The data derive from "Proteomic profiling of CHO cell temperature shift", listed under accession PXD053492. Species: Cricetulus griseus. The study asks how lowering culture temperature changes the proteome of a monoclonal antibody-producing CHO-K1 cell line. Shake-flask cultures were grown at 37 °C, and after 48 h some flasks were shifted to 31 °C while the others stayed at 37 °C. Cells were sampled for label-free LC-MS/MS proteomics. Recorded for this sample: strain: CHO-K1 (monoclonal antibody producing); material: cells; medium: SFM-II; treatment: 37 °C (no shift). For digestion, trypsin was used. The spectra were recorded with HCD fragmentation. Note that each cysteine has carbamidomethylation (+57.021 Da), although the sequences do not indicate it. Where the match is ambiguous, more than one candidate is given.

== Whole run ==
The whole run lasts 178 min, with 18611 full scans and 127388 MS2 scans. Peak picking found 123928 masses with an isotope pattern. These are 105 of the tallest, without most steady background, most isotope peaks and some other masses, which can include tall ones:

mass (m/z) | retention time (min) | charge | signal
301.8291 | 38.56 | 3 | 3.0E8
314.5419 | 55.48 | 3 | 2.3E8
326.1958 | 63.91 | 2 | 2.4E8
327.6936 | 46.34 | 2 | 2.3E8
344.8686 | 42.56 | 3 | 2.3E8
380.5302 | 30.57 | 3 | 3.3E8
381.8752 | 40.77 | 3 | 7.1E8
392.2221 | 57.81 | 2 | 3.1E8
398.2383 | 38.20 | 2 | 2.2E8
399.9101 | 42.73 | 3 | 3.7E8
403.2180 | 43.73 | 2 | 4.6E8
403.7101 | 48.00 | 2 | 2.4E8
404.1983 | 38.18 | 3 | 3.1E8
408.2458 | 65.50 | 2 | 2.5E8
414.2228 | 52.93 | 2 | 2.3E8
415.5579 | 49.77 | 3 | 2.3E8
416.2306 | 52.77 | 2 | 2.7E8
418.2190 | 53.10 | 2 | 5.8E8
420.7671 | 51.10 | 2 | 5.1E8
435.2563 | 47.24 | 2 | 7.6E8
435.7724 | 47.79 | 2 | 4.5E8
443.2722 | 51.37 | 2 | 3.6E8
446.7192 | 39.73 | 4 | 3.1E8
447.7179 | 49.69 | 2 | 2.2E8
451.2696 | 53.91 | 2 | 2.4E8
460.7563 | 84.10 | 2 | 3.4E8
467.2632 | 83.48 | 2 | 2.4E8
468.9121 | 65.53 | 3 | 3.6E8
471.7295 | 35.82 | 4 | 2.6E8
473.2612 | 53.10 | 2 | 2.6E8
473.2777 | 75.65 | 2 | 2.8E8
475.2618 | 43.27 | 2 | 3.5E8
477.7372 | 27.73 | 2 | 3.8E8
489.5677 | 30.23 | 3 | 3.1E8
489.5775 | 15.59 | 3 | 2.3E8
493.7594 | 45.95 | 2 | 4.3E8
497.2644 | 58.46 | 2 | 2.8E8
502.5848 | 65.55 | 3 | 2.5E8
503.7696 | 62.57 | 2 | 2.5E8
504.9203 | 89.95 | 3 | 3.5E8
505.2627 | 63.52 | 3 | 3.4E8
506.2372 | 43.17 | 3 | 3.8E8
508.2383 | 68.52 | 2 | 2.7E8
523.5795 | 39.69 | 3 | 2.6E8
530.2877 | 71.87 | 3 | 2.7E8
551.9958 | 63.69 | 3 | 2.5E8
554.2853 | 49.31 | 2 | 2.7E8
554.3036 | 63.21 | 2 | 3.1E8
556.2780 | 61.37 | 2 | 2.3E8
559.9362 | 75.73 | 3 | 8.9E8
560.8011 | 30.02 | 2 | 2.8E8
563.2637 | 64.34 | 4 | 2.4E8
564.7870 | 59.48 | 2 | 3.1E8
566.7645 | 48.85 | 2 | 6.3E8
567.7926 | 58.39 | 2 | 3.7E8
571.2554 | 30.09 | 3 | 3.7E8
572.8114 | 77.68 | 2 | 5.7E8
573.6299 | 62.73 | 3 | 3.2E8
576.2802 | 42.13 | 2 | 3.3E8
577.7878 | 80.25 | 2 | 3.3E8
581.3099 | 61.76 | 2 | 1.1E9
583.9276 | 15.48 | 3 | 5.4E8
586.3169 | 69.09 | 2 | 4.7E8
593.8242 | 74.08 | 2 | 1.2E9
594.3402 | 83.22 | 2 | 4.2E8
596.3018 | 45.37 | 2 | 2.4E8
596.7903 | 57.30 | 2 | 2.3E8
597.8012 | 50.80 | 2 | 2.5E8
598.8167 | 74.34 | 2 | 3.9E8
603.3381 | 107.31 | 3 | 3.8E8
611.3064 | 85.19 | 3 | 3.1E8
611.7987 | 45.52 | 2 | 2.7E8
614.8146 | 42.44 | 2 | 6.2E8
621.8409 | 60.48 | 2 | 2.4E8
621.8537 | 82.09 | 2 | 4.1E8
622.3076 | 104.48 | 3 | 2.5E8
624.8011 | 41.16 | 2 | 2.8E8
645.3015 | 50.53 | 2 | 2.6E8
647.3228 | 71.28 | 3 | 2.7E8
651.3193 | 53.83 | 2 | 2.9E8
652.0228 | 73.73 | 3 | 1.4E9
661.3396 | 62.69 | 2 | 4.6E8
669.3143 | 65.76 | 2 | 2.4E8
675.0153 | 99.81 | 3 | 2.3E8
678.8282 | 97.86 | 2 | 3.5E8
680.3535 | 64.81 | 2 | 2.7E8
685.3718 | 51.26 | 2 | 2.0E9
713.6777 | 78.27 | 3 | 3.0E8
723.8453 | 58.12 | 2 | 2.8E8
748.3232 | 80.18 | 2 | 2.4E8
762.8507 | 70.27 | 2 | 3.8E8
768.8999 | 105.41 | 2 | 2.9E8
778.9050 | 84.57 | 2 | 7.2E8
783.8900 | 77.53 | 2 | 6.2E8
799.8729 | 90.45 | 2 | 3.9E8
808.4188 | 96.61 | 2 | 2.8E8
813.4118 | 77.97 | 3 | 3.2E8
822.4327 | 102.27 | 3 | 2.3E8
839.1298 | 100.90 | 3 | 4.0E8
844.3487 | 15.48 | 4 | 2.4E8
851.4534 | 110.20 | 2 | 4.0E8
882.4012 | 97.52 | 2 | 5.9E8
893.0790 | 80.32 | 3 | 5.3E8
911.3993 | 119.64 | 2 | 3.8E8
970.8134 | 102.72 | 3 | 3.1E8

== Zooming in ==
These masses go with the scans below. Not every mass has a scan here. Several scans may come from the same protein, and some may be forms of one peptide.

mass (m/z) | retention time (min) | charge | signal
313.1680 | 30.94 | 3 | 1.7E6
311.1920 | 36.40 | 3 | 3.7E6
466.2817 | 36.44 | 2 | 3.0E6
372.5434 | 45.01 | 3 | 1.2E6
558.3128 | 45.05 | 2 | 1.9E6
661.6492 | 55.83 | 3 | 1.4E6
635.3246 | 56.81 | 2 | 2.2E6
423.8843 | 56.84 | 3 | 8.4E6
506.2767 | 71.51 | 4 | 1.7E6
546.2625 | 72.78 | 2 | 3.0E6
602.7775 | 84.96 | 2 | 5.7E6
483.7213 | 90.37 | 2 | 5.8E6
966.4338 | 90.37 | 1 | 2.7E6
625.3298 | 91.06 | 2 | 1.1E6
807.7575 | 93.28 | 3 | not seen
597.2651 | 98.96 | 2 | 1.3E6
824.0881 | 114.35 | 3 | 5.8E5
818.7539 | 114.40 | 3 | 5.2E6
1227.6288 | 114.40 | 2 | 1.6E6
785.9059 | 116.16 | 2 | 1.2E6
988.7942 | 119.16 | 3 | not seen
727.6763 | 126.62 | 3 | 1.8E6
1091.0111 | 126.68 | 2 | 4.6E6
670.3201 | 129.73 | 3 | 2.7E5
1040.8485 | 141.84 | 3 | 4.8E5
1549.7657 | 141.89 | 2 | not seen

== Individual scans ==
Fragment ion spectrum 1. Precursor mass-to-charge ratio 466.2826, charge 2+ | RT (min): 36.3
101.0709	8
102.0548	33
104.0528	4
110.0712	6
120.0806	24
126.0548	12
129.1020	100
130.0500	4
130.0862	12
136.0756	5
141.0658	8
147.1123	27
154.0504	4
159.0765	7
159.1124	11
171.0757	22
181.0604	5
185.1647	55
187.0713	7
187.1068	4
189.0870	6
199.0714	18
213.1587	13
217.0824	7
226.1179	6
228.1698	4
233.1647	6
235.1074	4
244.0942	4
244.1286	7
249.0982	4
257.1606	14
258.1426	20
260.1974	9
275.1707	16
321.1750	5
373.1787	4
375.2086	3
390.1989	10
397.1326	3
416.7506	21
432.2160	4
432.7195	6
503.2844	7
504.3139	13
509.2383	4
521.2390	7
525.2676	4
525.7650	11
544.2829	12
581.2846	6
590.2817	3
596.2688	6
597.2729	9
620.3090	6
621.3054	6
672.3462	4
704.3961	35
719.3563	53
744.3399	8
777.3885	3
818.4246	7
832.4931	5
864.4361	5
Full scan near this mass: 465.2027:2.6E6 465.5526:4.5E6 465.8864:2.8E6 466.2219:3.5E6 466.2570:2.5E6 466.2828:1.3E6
Putative peptide: VKAEPFIK
Assignment confidence: good, 95%
Peak labels:
102.0548 Imm-E
120.0806 Imm-F
129.1020 y1-H2O
130.0862 y1-NH3
147.1123 y1
228.1698 b2
260.1974 y2
416.7506 y7^2+
504.3139 y4
704.3961 y6
832.4931 y7

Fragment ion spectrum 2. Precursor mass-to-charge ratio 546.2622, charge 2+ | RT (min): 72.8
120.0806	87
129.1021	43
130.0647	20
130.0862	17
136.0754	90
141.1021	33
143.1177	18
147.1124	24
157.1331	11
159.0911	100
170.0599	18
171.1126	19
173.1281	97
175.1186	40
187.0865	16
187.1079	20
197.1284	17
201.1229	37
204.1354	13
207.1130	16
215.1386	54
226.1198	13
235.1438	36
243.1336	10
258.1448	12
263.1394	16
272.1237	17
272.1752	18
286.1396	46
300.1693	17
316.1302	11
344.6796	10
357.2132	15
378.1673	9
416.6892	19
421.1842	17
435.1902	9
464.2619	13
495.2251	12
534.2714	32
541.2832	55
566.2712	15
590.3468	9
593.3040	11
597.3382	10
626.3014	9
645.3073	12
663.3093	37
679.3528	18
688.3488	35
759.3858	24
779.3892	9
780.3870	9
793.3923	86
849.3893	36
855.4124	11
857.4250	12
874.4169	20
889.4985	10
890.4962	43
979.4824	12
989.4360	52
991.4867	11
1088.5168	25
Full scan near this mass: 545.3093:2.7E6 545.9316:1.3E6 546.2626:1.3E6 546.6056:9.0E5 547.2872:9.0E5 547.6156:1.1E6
Putative peptide: ELWELCNK
Assignment confidence: firm, 99%
Peak labels:
129.1021 y1-H2O
130.0862 y1-NH3
147.1124 y1
159.0911 Imm-W
215.1386 a2
243.1336 b2
416.6892 y6-NH3^2+
421.1842 y3
534.2714 y4
645.3073 y5-H2O
663.3093 y5
849.3893 y6

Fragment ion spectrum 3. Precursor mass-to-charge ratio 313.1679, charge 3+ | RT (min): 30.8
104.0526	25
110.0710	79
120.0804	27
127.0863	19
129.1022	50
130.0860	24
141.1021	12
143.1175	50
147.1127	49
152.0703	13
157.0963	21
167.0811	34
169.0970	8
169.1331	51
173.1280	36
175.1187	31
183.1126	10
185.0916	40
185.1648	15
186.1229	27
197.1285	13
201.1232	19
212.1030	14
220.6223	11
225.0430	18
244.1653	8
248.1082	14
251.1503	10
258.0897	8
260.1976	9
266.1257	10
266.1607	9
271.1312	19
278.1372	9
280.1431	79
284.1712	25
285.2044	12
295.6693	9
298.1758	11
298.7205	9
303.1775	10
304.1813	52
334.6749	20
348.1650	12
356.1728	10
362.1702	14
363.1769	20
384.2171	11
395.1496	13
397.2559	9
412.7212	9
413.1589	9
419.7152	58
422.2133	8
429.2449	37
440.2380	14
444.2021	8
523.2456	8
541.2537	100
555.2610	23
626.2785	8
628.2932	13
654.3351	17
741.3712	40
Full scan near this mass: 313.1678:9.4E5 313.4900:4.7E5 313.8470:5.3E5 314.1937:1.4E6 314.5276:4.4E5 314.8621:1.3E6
Putative peptide: VPSLPCHK
Assignment confidence: firm, 99%
Peak labels:
110.0710 Imm-H
129.1022 y1-H2O
130.0860 y1-NH3
147.1127 y1
169.1331 a2
197.1285 b2
266.1607 y2-H2O
271.1312 y4^2+
284.1712 y2
298.1758 internal-PSL
395.1496 internal-PCH
419.7152 y7^2+
444.2021 y3
523.2456 y4-H2O
541.2537 y4
555.2610 internal-PSLPC
741.3712 y6

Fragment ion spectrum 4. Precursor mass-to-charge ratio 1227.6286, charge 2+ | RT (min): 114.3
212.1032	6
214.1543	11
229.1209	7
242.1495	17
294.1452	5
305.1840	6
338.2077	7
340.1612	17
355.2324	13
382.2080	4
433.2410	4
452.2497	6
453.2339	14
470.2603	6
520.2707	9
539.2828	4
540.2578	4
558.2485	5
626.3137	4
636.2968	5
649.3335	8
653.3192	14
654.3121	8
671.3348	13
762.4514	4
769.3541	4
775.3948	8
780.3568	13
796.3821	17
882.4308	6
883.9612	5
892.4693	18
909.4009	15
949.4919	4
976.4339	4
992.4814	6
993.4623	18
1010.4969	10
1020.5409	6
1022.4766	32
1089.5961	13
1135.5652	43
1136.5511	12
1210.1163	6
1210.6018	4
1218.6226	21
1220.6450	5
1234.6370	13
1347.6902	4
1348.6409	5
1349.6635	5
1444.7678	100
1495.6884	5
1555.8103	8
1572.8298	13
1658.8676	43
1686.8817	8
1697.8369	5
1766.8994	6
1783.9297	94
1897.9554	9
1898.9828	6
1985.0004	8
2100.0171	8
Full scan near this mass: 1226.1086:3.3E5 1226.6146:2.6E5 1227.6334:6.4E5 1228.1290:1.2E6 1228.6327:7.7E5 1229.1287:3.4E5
Putative peptide: QLIDSNPNQPLVILEMESGASAK
Assignment confidence: firm, 99%
Peak labels:
212.1032 internal-NP
214.1543 a2
242.1495 b2
305.1840 y3
338.2077 b3-NH3
340.1612 internal-PNQ
355.2324 b3
433.2410 y5
452.2497 b4-H2O
453.2339 b4-NH3
470.2603 b4
520.2707 y6
539.2828 b5-H2O
540.2578 b5-NH3
653.3192 b6-H2O
654.3121 b6-NH3
671.3348 b6
780.3568 y8
882.4308 b8
883.9612 y17-NH3^2+
892.4693 y17^2+
909.4009 y9
949.4919 y18^2+
992.4814 b9-H2O
993.4623 b9-NH3
1010.4969 b9
1022.4766 y10
1135.5652 y11
1218.6226 precursor-H2O^2+
1220.6450 b11
1234.6370 y12
1444.7678 y14
1555.8103 y15-NH3
1572.8298 y15
1686.8817 y16
1766.8994 y17-NH3
1783.9297 y17
1897.9554 y18
1985.0004 y19
2100.0171 y20

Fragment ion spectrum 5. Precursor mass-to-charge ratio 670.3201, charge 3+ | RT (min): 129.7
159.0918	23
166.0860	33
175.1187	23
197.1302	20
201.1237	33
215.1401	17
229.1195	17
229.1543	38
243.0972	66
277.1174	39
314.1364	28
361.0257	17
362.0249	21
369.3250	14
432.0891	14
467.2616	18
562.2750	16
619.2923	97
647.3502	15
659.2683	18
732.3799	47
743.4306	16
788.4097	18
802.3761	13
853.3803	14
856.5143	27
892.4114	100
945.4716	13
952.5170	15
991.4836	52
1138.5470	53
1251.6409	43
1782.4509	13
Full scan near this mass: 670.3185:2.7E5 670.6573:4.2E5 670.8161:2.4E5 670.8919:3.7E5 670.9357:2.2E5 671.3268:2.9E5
Putative peptide: (ac)-AEAGSNSVLFVCLGNICR
Assignment confidence: firm, 99%
Peak labels:
175.1187 y1
243.0972 b2
314.1364 b3
562.2750 y4
619.2923 y5
659.2683 b7
732.3799 y6
892.4114 y7
991.4836 y8
1138.5470 y9
1251.6409 y10

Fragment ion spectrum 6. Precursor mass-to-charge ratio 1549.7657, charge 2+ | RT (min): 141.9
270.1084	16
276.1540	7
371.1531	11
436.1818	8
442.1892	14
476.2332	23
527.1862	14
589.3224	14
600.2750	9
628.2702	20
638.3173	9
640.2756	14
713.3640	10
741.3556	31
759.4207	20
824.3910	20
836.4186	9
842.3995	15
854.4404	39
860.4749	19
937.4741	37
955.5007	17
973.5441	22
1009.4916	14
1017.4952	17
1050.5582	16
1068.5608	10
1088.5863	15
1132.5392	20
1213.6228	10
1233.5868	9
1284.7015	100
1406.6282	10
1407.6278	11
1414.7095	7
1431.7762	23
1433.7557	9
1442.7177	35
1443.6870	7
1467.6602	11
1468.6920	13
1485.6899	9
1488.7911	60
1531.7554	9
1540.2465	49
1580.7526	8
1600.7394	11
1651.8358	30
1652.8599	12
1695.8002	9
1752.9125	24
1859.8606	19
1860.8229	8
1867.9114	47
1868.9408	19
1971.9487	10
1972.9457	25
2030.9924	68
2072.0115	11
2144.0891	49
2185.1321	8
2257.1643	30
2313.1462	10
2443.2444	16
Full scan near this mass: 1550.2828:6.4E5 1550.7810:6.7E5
Putative peptide: TIPGDTAWLLYDTYGFPVDLTGLIAEEK
Assignment confidence: good, 90%
Peak labels:
270.1084 internal-PGD
276.1540 y2
371.1531 internal-PGDT
442.1892 internal-PGDTA
476.2332 y4
589.3224 y5
628.2702 internal-PGDTAW
638.3173 b7-H2O
759.4207 y7
824.3910 b8-H2O
842.3995 b8
860.4749 y8
937.4741 b9-H2O
955.5007 b9
973.5441 y9
1050.5582 b10-H2O
1068.5608 b10
1088.5863 y10
1213.6228 b11-H2O
1284.7015 y12
1431.7762 y13
1442.7177 y26^2+
1488.7911 y14
1651.8358 y15
1752.9125 y16
1867.9114 y17
2030.9924 y18
2144.0891 y19
2257.1643 y20
2443.2444 y21

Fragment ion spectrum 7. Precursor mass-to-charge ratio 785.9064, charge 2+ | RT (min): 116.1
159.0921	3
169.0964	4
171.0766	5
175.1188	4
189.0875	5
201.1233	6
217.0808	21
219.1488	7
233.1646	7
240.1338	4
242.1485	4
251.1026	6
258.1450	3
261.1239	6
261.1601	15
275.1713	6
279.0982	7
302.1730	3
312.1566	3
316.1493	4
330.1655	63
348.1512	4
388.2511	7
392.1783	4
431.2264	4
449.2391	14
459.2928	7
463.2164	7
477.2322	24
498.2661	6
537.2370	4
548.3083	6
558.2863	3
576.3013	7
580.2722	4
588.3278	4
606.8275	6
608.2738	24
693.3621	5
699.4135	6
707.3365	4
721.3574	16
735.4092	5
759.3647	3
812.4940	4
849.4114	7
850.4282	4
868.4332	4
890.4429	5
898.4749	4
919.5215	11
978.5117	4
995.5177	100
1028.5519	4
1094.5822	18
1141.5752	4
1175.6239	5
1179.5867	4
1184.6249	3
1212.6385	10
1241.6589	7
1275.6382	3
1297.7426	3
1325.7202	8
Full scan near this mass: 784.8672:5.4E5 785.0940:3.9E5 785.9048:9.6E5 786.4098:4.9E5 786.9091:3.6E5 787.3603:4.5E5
Putative peptide: TDLFVPYFEAIQK
Assignment confidence: firm, 99%
Peak labels:
189.0875 a2
217.0808 b2
233.1646 internal-LF-CO
242.1485 internal-IQ
258.1450 y2-NH3
261.1239 internal-PY
261.1601 internal-LF
275.1713 y2
302.1730 a3
312.1566 b3-H2O
330.1655 b3
388.2511 y3
449.2391 a4
459.2928 y4
477.2322 b4
498.2661 y8^2+
537.2370 internal-PYFE
548.3083 a5
558.2863 b5-H2O
576.3013 b5
588.3278 y5
608.2738 internal-PYFEA
721.3574 internal-PYFEAI
735.4092 y6
898.4749 y7
978.5117 y8-NH3
995.5177 y8
1094.5822 y9
1241.6589 y10

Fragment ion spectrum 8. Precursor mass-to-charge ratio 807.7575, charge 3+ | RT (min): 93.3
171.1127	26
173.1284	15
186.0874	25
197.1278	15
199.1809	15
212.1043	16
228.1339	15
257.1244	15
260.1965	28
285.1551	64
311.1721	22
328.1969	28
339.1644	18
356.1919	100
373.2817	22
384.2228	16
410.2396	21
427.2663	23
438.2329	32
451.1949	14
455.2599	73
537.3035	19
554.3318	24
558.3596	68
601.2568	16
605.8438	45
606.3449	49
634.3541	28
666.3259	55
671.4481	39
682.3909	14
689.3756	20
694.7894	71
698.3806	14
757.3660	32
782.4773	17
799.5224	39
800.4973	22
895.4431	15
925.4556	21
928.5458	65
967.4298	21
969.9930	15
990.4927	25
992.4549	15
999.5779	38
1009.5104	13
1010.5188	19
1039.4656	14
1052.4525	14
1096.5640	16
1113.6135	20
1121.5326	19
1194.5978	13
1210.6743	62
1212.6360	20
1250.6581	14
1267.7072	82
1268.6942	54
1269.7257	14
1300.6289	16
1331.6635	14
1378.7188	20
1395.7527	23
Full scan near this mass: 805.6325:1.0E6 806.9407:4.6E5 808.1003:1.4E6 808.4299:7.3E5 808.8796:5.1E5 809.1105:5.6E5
Putative peptide: VANAVVQNTEQGPNAEQLGQLLK
Assignment confidence: firm, 99%
Peak labels:
171.1127 b2
186.0874 internal-AN
212.1043 internal-PN
228.1339 internal-VQ
257.1244 internal-ANA
260.1965 y2
285.1551 b3
328.1969 a4
339.1644 b4-NH3
356.1919 b4
373.2817 y3
384.2228 internal-NAVV
427.2663 a5
438.2329 b5-NH3
455.2599 b5
537.3035 b6-NH3
554.3318 b6
558.3596 y5
605.8438 y11^2+
606.3449 y11^2+ M+1
634.3541 y12^2+
671.4481 y6
682.3909 b7
689.3756 y13-H2O^2+
698.3806 y13^2+
782.4773 y7-NH3
928.5458 y8
999.5779 y9
1113.6135 y10
1210.6743 y11
1250.6581 y12-NH3
1267.7072 y12
1378.7188 y13-NH3
1395.7527 y13

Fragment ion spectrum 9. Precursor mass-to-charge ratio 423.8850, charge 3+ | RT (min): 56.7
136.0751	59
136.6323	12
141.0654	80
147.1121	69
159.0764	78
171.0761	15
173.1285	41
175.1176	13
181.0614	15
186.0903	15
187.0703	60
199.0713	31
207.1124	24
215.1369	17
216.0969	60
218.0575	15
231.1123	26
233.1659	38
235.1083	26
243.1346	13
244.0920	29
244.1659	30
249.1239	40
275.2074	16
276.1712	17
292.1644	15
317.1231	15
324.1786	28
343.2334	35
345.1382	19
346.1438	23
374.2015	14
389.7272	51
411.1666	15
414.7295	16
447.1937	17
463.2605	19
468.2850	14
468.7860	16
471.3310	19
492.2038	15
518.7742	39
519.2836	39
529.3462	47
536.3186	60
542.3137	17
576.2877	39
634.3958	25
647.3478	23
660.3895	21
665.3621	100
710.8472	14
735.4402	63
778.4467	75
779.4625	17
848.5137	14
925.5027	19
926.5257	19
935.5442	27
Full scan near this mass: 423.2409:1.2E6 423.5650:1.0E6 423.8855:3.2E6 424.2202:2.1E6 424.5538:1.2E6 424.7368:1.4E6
Putative peptide: TNEFLENFKK
Assignment confidence: firm, 99%
Peak labels:
147.1121 y1
199.0713 b2-NH3
216.0969 b2
275.2074 y2
324.1786 y5-H2O^2+
345.1382 b3
389.7272 y6^2+
463.2605 y7^2+
492.2038 b4
518.7742 y8-H2O^2+
519.2836 y4-NH3
536.3186 y4
576.2877 y9-NH3^2+
647.3478 y5-H2O
665.3621 y5
778.4467 y6
925.5027 y7

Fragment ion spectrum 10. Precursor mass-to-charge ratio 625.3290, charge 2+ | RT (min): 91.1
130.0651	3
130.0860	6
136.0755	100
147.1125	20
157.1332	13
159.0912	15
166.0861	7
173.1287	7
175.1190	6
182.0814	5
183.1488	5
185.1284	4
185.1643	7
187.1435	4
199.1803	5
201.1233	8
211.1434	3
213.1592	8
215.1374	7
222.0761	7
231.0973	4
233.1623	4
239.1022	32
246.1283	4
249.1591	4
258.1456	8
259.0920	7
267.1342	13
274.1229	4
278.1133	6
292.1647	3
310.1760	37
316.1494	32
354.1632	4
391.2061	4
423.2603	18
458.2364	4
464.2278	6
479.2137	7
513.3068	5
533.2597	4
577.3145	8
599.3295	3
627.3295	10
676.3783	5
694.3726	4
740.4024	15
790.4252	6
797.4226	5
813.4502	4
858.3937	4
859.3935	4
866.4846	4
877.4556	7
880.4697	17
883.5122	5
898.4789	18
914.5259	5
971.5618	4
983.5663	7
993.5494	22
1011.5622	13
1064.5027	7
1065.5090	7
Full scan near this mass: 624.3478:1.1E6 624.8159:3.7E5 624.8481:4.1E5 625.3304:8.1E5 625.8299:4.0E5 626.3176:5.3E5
Putative peptide: GGYVLHIGTIYG
Assignment confidence: firm, 99%
Peak labels:
136.0755 Imm-Y
239.1022 y2
278.1133 b3
599.3295 a6
627.3295 b6
740.4024 b7
797.4226 b8
880.4697 b9-H2O
898.4789 b9
983.5663 a10
993.5494 b10-H2O
1011.5622 b10

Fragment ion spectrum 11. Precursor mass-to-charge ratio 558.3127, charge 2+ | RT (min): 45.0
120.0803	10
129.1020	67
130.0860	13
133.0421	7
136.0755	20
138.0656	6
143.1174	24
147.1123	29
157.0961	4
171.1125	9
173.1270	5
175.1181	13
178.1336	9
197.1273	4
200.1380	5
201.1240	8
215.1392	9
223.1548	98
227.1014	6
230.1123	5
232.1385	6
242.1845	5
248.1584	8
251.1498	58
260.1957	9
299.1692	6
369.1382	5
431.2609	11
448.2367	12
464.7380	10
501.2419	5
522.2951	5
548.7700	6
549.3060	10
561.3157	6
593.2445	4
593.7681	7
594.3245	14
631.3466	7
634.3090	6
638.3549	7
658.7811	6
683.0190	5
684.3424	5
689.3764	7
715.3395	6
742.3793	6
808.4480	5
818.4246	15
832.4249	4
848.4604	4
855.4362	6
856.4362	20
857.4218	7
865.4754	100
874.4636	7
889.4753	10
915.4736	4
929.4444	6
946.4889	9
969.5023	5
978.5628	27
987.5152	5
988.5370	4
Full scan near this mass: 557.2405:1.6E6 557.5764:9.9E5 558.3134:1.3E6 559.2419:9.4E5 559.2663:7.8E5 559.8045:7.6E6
Putative peptide: HIGTIYGNLK
Assignment confidence: firm, 99%
Peak labels:
129.1020 y1-H2O
130.0860 y1-NH3
136.0755 Imm-Y
143.1174 internal-IG-CO
147.1123 y1
171.1125 internal-IG
197.1273 internal-TI-H2O
215.1392 internal-TI
223.1548 a2
242.1845 y2-H2O
251.1498 b2
260.1957 y2
431.2609 y4
522.2951 b5
549.3060 precursor-H2O^2+
594.3245 y5
742.3793 b7
808.4480 y7
848.4604 y8-NH3
856.4362 b8
865.4754 y8
969.5023 b9
978.5628 y9

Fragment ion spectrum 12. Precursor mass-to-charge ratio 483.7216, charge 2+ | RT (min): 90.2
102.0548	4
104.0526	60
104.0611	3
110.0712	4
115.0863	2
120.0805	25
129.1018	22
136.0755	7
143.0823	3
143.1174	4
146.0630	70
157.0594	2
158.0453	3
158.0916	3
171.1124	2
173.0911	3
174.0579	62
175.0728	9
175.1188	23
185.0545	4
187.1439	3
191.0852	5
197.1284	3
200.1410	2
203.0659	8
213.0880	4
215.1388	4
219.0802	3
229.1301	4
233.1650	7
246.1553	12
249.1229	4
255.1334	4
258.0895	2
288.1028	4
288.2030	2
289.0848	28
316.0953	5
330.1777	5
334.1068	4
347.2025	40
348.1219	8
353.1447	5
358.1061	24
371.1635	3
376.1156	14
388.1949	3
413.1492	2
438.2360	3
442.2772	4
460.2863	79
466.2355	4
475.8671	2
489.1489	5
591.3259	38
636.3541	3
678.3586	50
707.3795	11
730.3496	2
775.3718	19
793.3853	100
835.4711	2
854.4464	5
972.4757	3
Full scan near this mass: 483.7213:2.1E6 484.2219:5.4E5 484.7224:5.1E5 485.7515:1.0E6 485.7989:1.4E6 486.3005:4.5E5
Putative peptide: (ac)-MDSMLTAR
Assignment confidence: firm, 99%
Peak labels:
104.0526 Imm-M
146.0630 a1
158.0916 y1-NH3
173.0911 internal-TA
174.0579 b1
175.0728 internal-DS-CO
175.1188 y1
185.0545 internal-DS-H2O
187.1439 internal-LT-CO
191.0852 internal-SM-CO
197.1284 internal-LT-H2O
203.0659 internal-DS
215.1388 internal-LT
219.0802 internal-SM
229.1301 y2-NH3
246.1553 y2
289.0848 b2
316.0953 internal-DSM-H2O
330.1777 y3-NH3
334.1068 internal-DSM
347.2025 y3
348.1219 a3
358.1061 b3-H2O
376.1156 b3
388.1949 y7-H2O^2+
442.2772 y4-H2O
460.2863 y4
489.1489 b4-H2O
591.3259 y5
678.3586 y6
775.3718 y7-H2O
793.3853 y7

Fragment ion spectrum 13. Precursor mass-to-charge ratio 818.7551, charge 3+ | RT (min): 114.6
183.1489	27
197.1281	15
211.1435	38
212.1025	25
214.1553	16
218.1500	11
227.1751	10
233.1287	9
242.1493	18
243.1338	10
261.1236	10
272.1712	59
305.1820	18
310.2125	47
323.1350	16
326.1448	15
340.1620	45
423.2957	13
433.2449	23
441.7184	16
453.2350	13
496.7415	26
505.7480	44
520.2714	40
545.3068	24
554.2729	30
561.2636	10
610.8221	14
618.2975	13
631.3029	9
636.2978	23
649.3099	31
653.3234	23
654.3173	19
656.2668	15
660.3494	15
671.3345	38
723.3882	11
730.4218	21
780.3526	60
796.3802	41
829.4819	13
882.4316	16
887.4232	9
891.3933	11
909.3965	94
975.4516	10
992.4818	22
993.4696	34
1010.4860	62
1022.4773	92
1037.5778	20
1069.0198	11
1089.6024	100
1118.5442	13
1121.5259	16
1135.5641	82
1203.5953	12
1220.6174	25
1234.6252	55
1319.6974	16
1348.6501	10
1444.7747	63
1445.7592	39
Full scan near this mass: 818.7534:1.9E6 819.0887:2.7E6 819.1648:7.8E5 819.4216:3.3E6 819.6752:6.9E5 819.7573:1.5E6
Same neutral mass as scan 4, at another charge and at about the same time. The peaks in common include scan 4's y5, y6, y8, y9, y10, y11, y12 and y14.
Putative peptide: QLIDSNPNQPLVILEMESGASAK
Assignment confidence: firm, 99%
Peak labels:
183.1489 internal-PL-CO
211.1435 internal-PL
212.1025 internal-NP
214.1553 a2
218.1500 y2
227.1751 internal-LI
242.1493 b2
243.1338 internal-LE
305.1820 y3
310.2125 internal-PLV
326.1448 internal-NPN
340.1620 internal-PNQ
423.2957 internal-PLVI
433.2449 y5
453.2350 b4-NH3
520.2714 y6
631.3029 y7-H2O
649.3099 y7
653.3234 b6-H2O
654.3173 b6-NH3
671.3345 b6
780.3526 y8
882.4316 b8
891.3933 y9-H2O
909.3965 y9
992.4818 b9-H2O
993.4696 b9-NH3
1010.4860 b9
1022.4773 y10
1118.5442 y11-NH3
1135.5641 y11
1203.5953 b11-NH3
1220.6174 b11
1234.6252 y12
1319.6974 b12
1444.7747 y14

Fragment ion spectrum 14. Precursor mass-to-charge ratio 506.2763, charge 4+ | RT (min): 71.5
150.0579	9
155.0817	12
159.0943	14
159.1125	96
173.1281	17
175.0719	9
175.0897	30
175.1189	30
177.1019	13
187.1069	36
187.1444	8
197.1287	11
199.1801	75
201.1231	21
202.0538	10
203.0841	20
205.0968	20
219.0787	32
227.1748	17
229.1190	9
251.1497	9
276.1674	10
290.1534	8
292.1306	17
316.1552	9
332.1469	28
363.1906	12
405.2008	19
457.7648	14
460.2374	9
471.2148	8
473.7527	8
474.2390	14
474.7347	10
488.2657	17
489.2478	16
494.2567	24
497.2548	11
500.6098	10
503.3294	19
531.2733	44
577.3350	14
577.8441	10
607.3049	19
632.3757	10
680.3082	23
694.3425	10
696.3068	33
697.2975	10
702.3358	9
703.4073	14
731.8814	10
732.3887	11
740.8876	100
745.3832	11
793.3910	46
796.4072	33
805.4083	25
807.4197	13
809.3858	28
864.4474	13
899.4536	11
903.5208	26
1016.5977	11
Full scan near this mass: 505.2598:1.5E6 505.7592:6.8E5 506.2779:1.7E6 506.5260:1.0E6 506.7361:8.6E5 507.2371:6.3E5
Putative peptide: LLSVEPDDHLTVAESLKR
Assignment confidence: firm, 99%
Peak labels:
175.1189 y1
199.1801 a2
227.1748 b2
494.2567 y13^3+
503.3294 y4
577.3350 y10^2+
632.3757 y5
703.4073 y6
731.8814 y13-H2O^2+
732.3887 y13-H2O^2+ M+1
740.8876 y13^2+
796.4072 y14-H2O^2+
805.4083 y14^2+
903.5208 y8
1016.5977 y9

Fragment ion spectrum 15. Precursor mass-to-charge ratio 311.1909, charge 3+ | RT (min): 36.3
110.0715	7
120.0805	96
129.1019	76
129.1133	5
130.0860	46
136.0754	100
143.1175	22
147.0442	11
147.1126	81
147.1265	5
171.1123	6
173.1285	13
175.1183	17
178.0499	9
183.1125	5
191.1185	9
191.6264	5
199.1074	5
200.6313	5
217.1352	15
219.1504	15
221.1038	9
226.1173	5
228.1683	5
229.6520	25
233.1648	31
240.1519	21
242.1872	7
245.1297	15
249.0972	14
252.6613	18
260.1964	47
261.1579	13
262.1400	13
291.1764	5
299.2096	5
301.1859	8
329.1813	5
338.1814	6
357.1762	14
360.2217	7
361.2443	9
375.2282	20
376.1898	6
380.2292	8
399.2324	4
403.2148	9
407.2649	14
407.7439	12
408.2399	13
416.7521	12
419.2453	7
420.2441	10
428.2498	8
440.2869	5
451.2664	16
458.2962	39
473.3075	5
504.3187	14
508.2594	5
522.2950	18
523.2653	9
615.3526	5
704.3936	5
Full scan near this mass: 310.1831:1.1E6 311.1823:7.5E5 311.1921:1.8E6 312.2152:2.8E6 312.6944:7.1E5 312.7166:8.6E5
The same neutral mass as scan 1, in a different charge state and at about the same time. The peaks in common include scan 1's b2, y1, y2, y4, y6 and y7^2+.
Putative peptide: VKAEPFIK
Assignment confidence: firm, 99%
Peak labels:
120.0805 Imm-F
129.1019 y1-H2O
130.0860 y1-NH3
147.1126 y1
228.1683 b2
242.1872 y2-H2O
252.6613 y4^2+
260.1964 y2
299.2096 b3
329.1813 internal-KAE
407.2649 y3
407.7439 y7-H2O^2+
408.2399 y7-NH3^2+
416.7521 y7^2+
428.2498 b4
504.3187 y4
615.3526 y5-H2O
704.3936 y6

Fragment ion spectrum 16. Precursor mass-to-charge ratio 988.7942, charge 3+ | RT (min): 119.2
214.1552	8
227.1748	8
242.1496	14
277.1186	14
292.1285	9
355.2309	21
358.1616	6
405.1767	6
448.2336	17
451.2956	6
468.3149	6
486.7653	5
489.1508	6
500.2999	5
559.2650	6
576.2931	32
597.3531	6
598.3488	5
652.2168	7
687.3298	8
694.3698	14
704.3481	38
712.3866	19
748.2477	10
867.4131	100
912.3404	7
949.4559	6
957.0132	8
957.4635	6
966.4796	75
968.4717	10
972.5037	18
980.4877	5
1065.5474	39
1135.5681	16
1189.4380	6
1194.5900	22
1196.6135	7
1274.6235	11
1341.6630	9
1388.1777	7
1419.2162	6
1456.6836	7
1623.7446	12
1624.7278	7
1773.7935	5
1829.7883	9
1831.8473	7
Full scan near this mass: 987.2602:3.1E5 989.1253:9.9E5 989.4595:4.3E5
Putative peptide: QLIIEDPYYGNDSDFEVVYQQCLR
Assignment confidence: firm, 99%
Peak labels:
214.1552 a2
227.1748 internal-LI
242.1496 b2
277.1186 internal-FE
292.1285 internal-YQ
355.2309 b3
358.1616 internal-IED
448.2336 y3
451.2956 b4-NH3
468.3149 b4
559.2650 y4-NH3
576.2931 y4
597.3531 b5
687.3298 y5-NH3
694.3698 b6-H2O
704.3481 y5
712.3866 b6
867.4131 y6
949.4559 y7-NH3
966.4796 y7
972.5037 b8
1065.5474 y8
1135.5681 b9
1194.5900 y9
1341.6630 y10
1456.6836 y11
1829.7883 y15

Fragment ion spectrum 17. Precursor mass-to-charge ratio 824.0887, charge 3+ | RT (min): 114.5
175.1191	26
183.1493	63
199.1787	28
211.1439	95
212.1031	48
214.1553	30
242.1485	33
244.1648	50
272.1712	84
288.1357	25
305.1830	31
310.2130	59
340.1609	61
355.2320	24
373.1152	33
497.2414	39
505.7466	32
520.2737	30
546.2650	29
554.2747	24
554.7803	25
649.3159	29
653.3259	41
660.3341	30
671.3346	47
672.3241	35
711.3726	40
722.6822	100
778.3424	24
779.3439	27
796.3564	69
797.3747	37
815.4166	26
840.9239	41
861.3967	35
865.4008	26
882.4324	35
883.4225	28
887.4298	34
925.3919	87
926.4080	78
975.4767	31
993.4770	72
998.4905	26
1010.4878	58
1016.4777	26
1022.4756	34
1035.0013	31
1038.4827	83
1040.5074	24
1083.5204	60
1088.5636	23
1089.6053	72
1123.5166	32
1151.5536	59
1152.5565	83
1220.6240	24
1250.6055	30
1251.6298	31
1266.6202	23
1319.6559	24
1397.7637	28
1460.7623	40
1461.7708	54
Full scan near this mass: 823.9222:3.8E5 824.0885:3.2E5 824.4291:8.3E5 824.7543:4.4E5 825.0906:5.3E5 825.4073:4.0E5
Compared with scan 13, this peptide measures about 16.00 Da heavier. The peaks in common include scan 13's b2, b6, b8, b9, b11, y3, y6 and y7. Shifted by that mass: scan 13's y8 to 796.3564, y9 to 925.3919, y10 to 1038.4827, y11 to 1151.5536, y12 to 1250.6055.
Putative peptide: QLIDSNPNQPLVILEM(ox)ESGASAK
Assignment confidence: firm, 99%
Peak labels:
214.1553 a2
242.1485 b2
305.1830 y3
310.2130 internal-PLV
340.1609 internal-PNQ
355.2320 b3
520.2737 y6
649.3159 y7
653.3259 b6-H2O
671.3346 b6
778.3424 y8-H2O
796.3564 y8
861.3967 y9-CH4SO
865.4008 b8-NH3
882.4324 b8
925.3919 y9
993.4770 b9-NH3
1010.4878 b9
1038.4827 y10
1151.5536 y11
1152.5565 y11 M+1
1220.6240 b11
1250.6055 y12
1460.7623 y14
1461.7708 y14 M+1

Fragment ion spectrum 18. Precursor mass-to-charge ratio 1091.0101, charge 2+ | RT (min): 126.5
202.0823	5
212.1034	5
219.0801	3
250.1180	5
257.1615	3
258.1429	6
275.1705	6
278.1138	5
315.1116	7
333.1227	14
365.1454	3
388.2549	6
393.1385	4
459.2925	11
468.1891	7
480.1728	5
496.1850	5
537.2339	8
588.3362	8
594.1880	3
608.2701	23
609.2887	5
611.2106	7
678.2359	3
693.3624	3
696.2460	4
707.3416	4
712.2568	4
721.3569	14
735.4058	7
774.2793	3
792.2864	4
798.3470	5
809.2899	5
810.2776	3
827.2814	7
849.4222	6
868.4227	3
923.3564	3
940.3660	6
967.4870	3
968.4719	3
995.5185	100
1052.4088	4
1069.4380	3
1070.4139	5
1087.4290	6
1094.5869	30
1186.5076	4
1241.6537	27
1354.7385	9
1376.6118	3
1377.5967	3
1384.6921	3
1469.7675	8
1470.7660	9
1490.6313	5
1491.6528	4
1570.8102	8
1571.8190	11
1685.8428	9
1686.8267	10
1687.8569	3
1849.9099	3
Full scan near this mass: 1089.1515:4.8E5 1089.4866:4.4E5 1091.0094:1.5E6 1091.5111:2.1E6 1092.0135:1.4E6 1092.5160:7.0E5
Against scan 7, the neutral mass is about 610.21 Da heavier. The peaks in common include that scan's y2, y3, y4, y5, y6, y8, y9 and y10. Shifted by that mass: that scan's b2 to 827.2814 (b7 here), b3 to 940.3660 (b8 here), b4 to 1087.4290 (b9 here), b5 to 1186.5076 (b10 here).
Putative peptide: MSNYDTDLFVPYFEAIQK
Assignment confidence: firm, 99%
Peak labels:
202.0823 internal-SN
219.0801 b2
250.1180 internal-NY-CO
257.1615 y2-H2O
258.1429 y2-NH3
275.1705 y2
278.1138 internal-NY
315.1116 b3-H2O
333.1227 b3
365.1454 internal-SNY
388.2549 y3
393.1385 internal-NYD
459.2925 y4
468.1891 a4
480.1728 internal-SNYD
496.1850 b4
537.2339 internal-PYFE
588.3362 y5
594.1880 b5-NH3
608.2701 internal-PYFEA
611.2106 b5
712.2568 b6
721.3569 internal-PYFEAI
735.4058 y6
827.2814 b7
940.3660 b8
995.5185 y8
1069.4380 b9-H2O
1070.4139 b9-NH3
1087.4290 b9
1094.5869 y9
1186.5076 b10
1241.6537 y10
1354.7385 y11
1469.7675 y12
1470.7660 y12 M+1
1570.8102 y13
1571.8190 y13 M+1
1685.8428 y14

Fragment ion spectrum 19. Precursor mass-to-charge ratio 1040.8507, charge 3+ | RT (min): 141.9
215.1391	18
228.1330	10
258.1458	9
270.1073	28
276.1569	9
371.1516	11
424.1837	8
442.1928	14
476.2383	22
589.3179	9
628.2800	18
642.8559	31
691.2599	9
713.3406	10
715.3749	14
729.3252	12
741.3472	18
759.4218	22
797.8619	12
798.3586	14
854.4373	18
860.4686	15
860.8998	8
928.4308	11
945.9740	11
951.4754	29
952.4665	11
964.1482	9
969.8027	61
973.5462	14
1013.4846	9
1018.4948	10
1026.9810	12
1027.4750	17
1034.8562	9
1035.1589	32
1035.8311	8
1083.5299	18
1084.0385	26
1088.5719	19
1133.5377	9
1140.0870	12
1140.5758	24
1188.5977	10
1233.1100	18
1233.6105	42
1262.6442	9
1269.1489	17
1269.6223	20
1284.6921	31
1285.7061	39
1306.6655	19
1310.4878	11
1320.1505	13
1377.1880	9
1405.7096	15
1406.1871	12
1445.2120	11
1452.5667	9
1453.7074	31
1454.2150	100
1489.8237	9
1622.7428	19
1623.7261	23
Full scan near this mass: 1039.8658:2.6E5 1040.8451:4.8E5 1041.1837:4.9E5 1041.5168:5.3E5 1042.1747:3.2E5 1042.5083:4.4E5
Putative peptide: TIPGDTAWLLYDTYGFPVDLTGLIAEEK with a sodium ion in place of a proton (+21.982 Da); the site is not settled
Assignment confidence: tentative, 40%
Peak labels:
215.1391 b2
258.1458 y2-H2O
270.1073 internal-PGD
276.1569 y2
371.1516 internal-PGDT
442.1928 internal-PGDTA
476.2383 y4
589.3179 y5
642.8559 y12^2+
759.4218 y7
860.4686 y8
973.5462 y9
1018.4948 y18-NH3^2+
1026.9810 y18^2+
1027.4750 y18^2+ M+1
1034.8562 precursor-H2O^3+
1035.1589 precursor-NH3^3+
1083.5299 y19^2+
1084.0385 y19^2+ M+1
1088.5719 y10
1140.0870 y20^2+
1233.1100 y21^2+
1233.6105 y21^2+ M+1
1284.6921 y12
1285.7061 y12 M+1
1445.2120 y26-NH3^2+
1453.7074 y26^2+
1454.2150 y26^2+ M+1

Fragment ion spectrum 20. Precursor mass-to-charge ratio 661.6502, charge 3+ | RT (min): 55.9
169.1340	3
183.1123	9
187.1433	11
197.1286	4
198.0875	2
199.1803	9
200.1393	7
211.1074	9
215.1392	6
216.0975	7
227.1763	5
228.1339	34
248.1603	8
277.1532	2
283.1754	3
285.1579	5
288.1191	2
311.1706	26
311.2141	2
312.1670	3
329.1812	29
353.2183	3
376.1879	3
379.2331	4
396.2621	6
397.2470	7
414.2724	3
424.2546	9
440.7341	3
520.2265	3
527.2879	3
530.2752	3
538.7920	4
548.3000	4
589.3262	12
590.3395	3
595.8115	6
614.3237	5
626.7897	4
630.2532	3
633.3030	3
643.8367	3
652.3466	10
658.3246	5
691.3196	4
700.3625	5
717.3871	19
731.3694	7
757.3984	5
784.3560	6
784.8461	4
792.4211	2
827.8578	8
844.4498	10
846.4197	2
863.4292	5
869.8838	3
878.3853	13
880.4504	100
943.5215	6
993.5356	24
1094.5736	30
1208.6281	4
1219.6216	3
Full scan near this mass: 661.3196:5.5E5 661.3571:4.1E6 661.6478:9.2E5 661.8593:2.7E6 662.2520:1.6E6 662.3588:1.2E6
Putative peptide: ILTSWEENDHVQSGGGPR selected as M+1
Assignment confidence: good, 90%
Peak labels:
199.1803 a2
227.1763 b2
312.1670 y3-NH3
397.2470 b4-H2O
530.2752 y6
626.7897 y12^2+
658.3246 y7
691.3196 y13^2+
757.3984 y8
784.3560 y14^2+
827.8578 y15^2+
869.8838 y16-NH3^2+
878.3853 y16^2+

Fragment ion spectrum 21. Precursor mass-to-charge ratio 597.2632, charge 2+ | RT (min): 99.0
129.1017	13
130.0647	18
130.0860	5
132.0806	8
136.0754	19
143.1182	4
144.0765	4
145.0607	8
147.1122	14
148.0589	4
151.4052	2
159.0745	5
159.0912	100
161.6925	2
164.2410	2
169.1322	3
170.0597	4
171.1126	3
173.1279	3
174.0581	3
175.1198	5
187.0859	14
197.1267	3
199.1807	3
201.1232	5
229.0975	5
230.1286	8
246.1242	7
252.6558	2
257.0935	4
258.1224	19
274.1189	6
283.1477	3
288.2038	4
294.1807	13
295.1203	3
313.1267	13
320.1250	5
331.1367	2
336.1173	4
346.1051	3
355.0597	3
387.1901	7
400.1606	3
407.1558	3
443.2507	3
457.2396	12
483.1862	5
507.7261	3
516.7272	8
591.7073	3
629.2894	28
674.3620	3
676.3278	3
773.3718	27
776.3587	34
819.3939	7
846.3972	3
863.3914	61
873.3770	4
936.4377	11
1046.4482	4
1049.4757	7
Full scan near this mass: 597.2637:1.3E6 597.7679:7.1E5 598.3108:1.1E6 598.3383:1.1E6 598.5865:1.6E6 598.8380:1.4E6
Putative peptide: GSWSFGDYFK
Assignment confidence: firm, 99%
Peak labels:
129.1017 y1-H2O
130.0860 y1-NH3
136.0754 Imm-Y
145.0607 b2
147.1122 y1
159.0912 Imm-W
246.1242 internal-SW-CO
274.1189 internal-SW
294.1807 y2
313.1267 b3-H2O
320.1250 internal-FGD
331.1367 b3
336.1173 internal-GDY
400.1606 b4-H2O
407.1558 internal-SFGD
457.2396 y3
483.1862 internal-FGDY
516.7272 y8-NH3^2+
629.2894 y5
776.3587 y6
863.3914 y7
1049.4757 y8

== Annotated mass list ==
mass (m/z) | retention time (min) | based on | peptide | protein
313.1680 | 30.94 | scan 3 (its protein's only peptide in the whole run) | VPSLPCHK | Trmt10c (rests on one peptide)
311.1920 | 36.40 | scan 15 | VKAEPFIK | Eif5
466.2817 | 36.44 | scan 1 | VKAEPFIK | Eif5
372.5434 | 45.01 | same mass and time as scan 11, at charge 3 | HIGTIYGNLK | Aars1
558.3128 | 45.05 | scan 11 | HIGTIYGNLK | Aars1
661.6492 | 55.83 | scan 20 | ILTSWEENDHVQSGGGPR selected as M+1 | Ppp6r1
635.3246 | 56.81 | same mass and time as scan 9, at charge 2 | TNEFLENFKK | Nipsnap homolog 3B (A0A8C2MY18)
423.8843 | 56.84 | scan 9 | TNEFLENFKK | Nipsnap homolog 3B (A0A8C2MY18)
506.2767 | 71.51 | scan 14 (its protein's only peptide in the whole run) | LLSVEPDDHLTVAESLKR | Rcbtb2 (rests on one peptide)
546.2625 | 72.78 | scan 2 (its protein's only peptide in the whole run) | ELWELCNK | Zdhhc21 (rests on one peptide)
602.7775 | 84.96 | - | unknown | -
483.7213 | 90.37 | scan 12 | (ac)-MDSMLTAR | Aars1
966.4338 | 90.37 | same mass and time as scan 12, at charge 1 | (ac)-MDSMLTAR | Aars1
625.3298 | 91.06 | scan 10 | GGYVLHIGTIYG | Aars1
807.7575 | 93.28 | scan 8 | VANAVVQNTEQGPNAEQLGQLLK | Ppp6r1
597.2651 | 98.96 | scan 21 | GSWSFGDYFK | Aars1
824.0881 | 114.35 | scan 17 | QLIDSNPNQPLVILEM(ox)ESGASAK | Aars1
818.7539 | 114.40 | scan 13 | QLIDSNPNQPLVILEMESGASAK | Aars1
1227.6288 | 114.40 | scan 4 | QLIDSNPNQPLVILEMESGASAK | Aars1
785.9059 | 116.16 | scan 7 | TDLFVPYFEAIQK | Aars1
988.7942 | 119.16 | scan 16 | QLIIEDPYYGNDSDFEVVYQQCLR | Acp1
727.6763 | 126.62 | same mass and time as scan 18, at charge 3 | MSNYDTDLFVPYFEAIQK | Aars1
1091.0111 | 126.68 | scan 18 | MSNYDTDLFVPYFEAIQK | Aars1
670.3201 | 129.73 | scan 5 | (ac)-AEAGSNSVLFVCLGNICR | Acp1
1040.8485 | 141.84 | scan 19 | TIPGDTAWLLYDTYGFPVDLTGLIAEEK with a sodium ion in place of a proton (+21.982 Da); the site is not settled (only a guess) | Aars1, if the peptide is right
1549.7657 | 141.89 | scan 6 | TIPGDTAWLLYDTYGFPVDLTGLIAEEK | Aars1

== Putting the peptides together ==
- Scans 4, 6, 7, 10, 11, 12, 13, 17, 18 and 21: 8 peptides of Alanine--tRNA ligase (Aars1, G3IG23). These scans cover residues 1-8, 102-111, 255-272, 405-432, 570-584 and 847-869 of its 968 residues. Scan 19 may belong here too.
- Scans 5 and 16: 2 peptides of Low molecular weight phosphotyrosine protein phosphatase (Acp1, A0A8C2LH05). These scans cover residues 2-19 and 125-148 of its 158 residues.
- Scans 8 and 20: 2 peptides of Serine/threonine-protein phosphatase 6 regulatory subunit 1 isoform X2 (Ppp6r1, A0A9J7JRR3). These scans cover residues 443-460 and 470-492 of its 858 residues.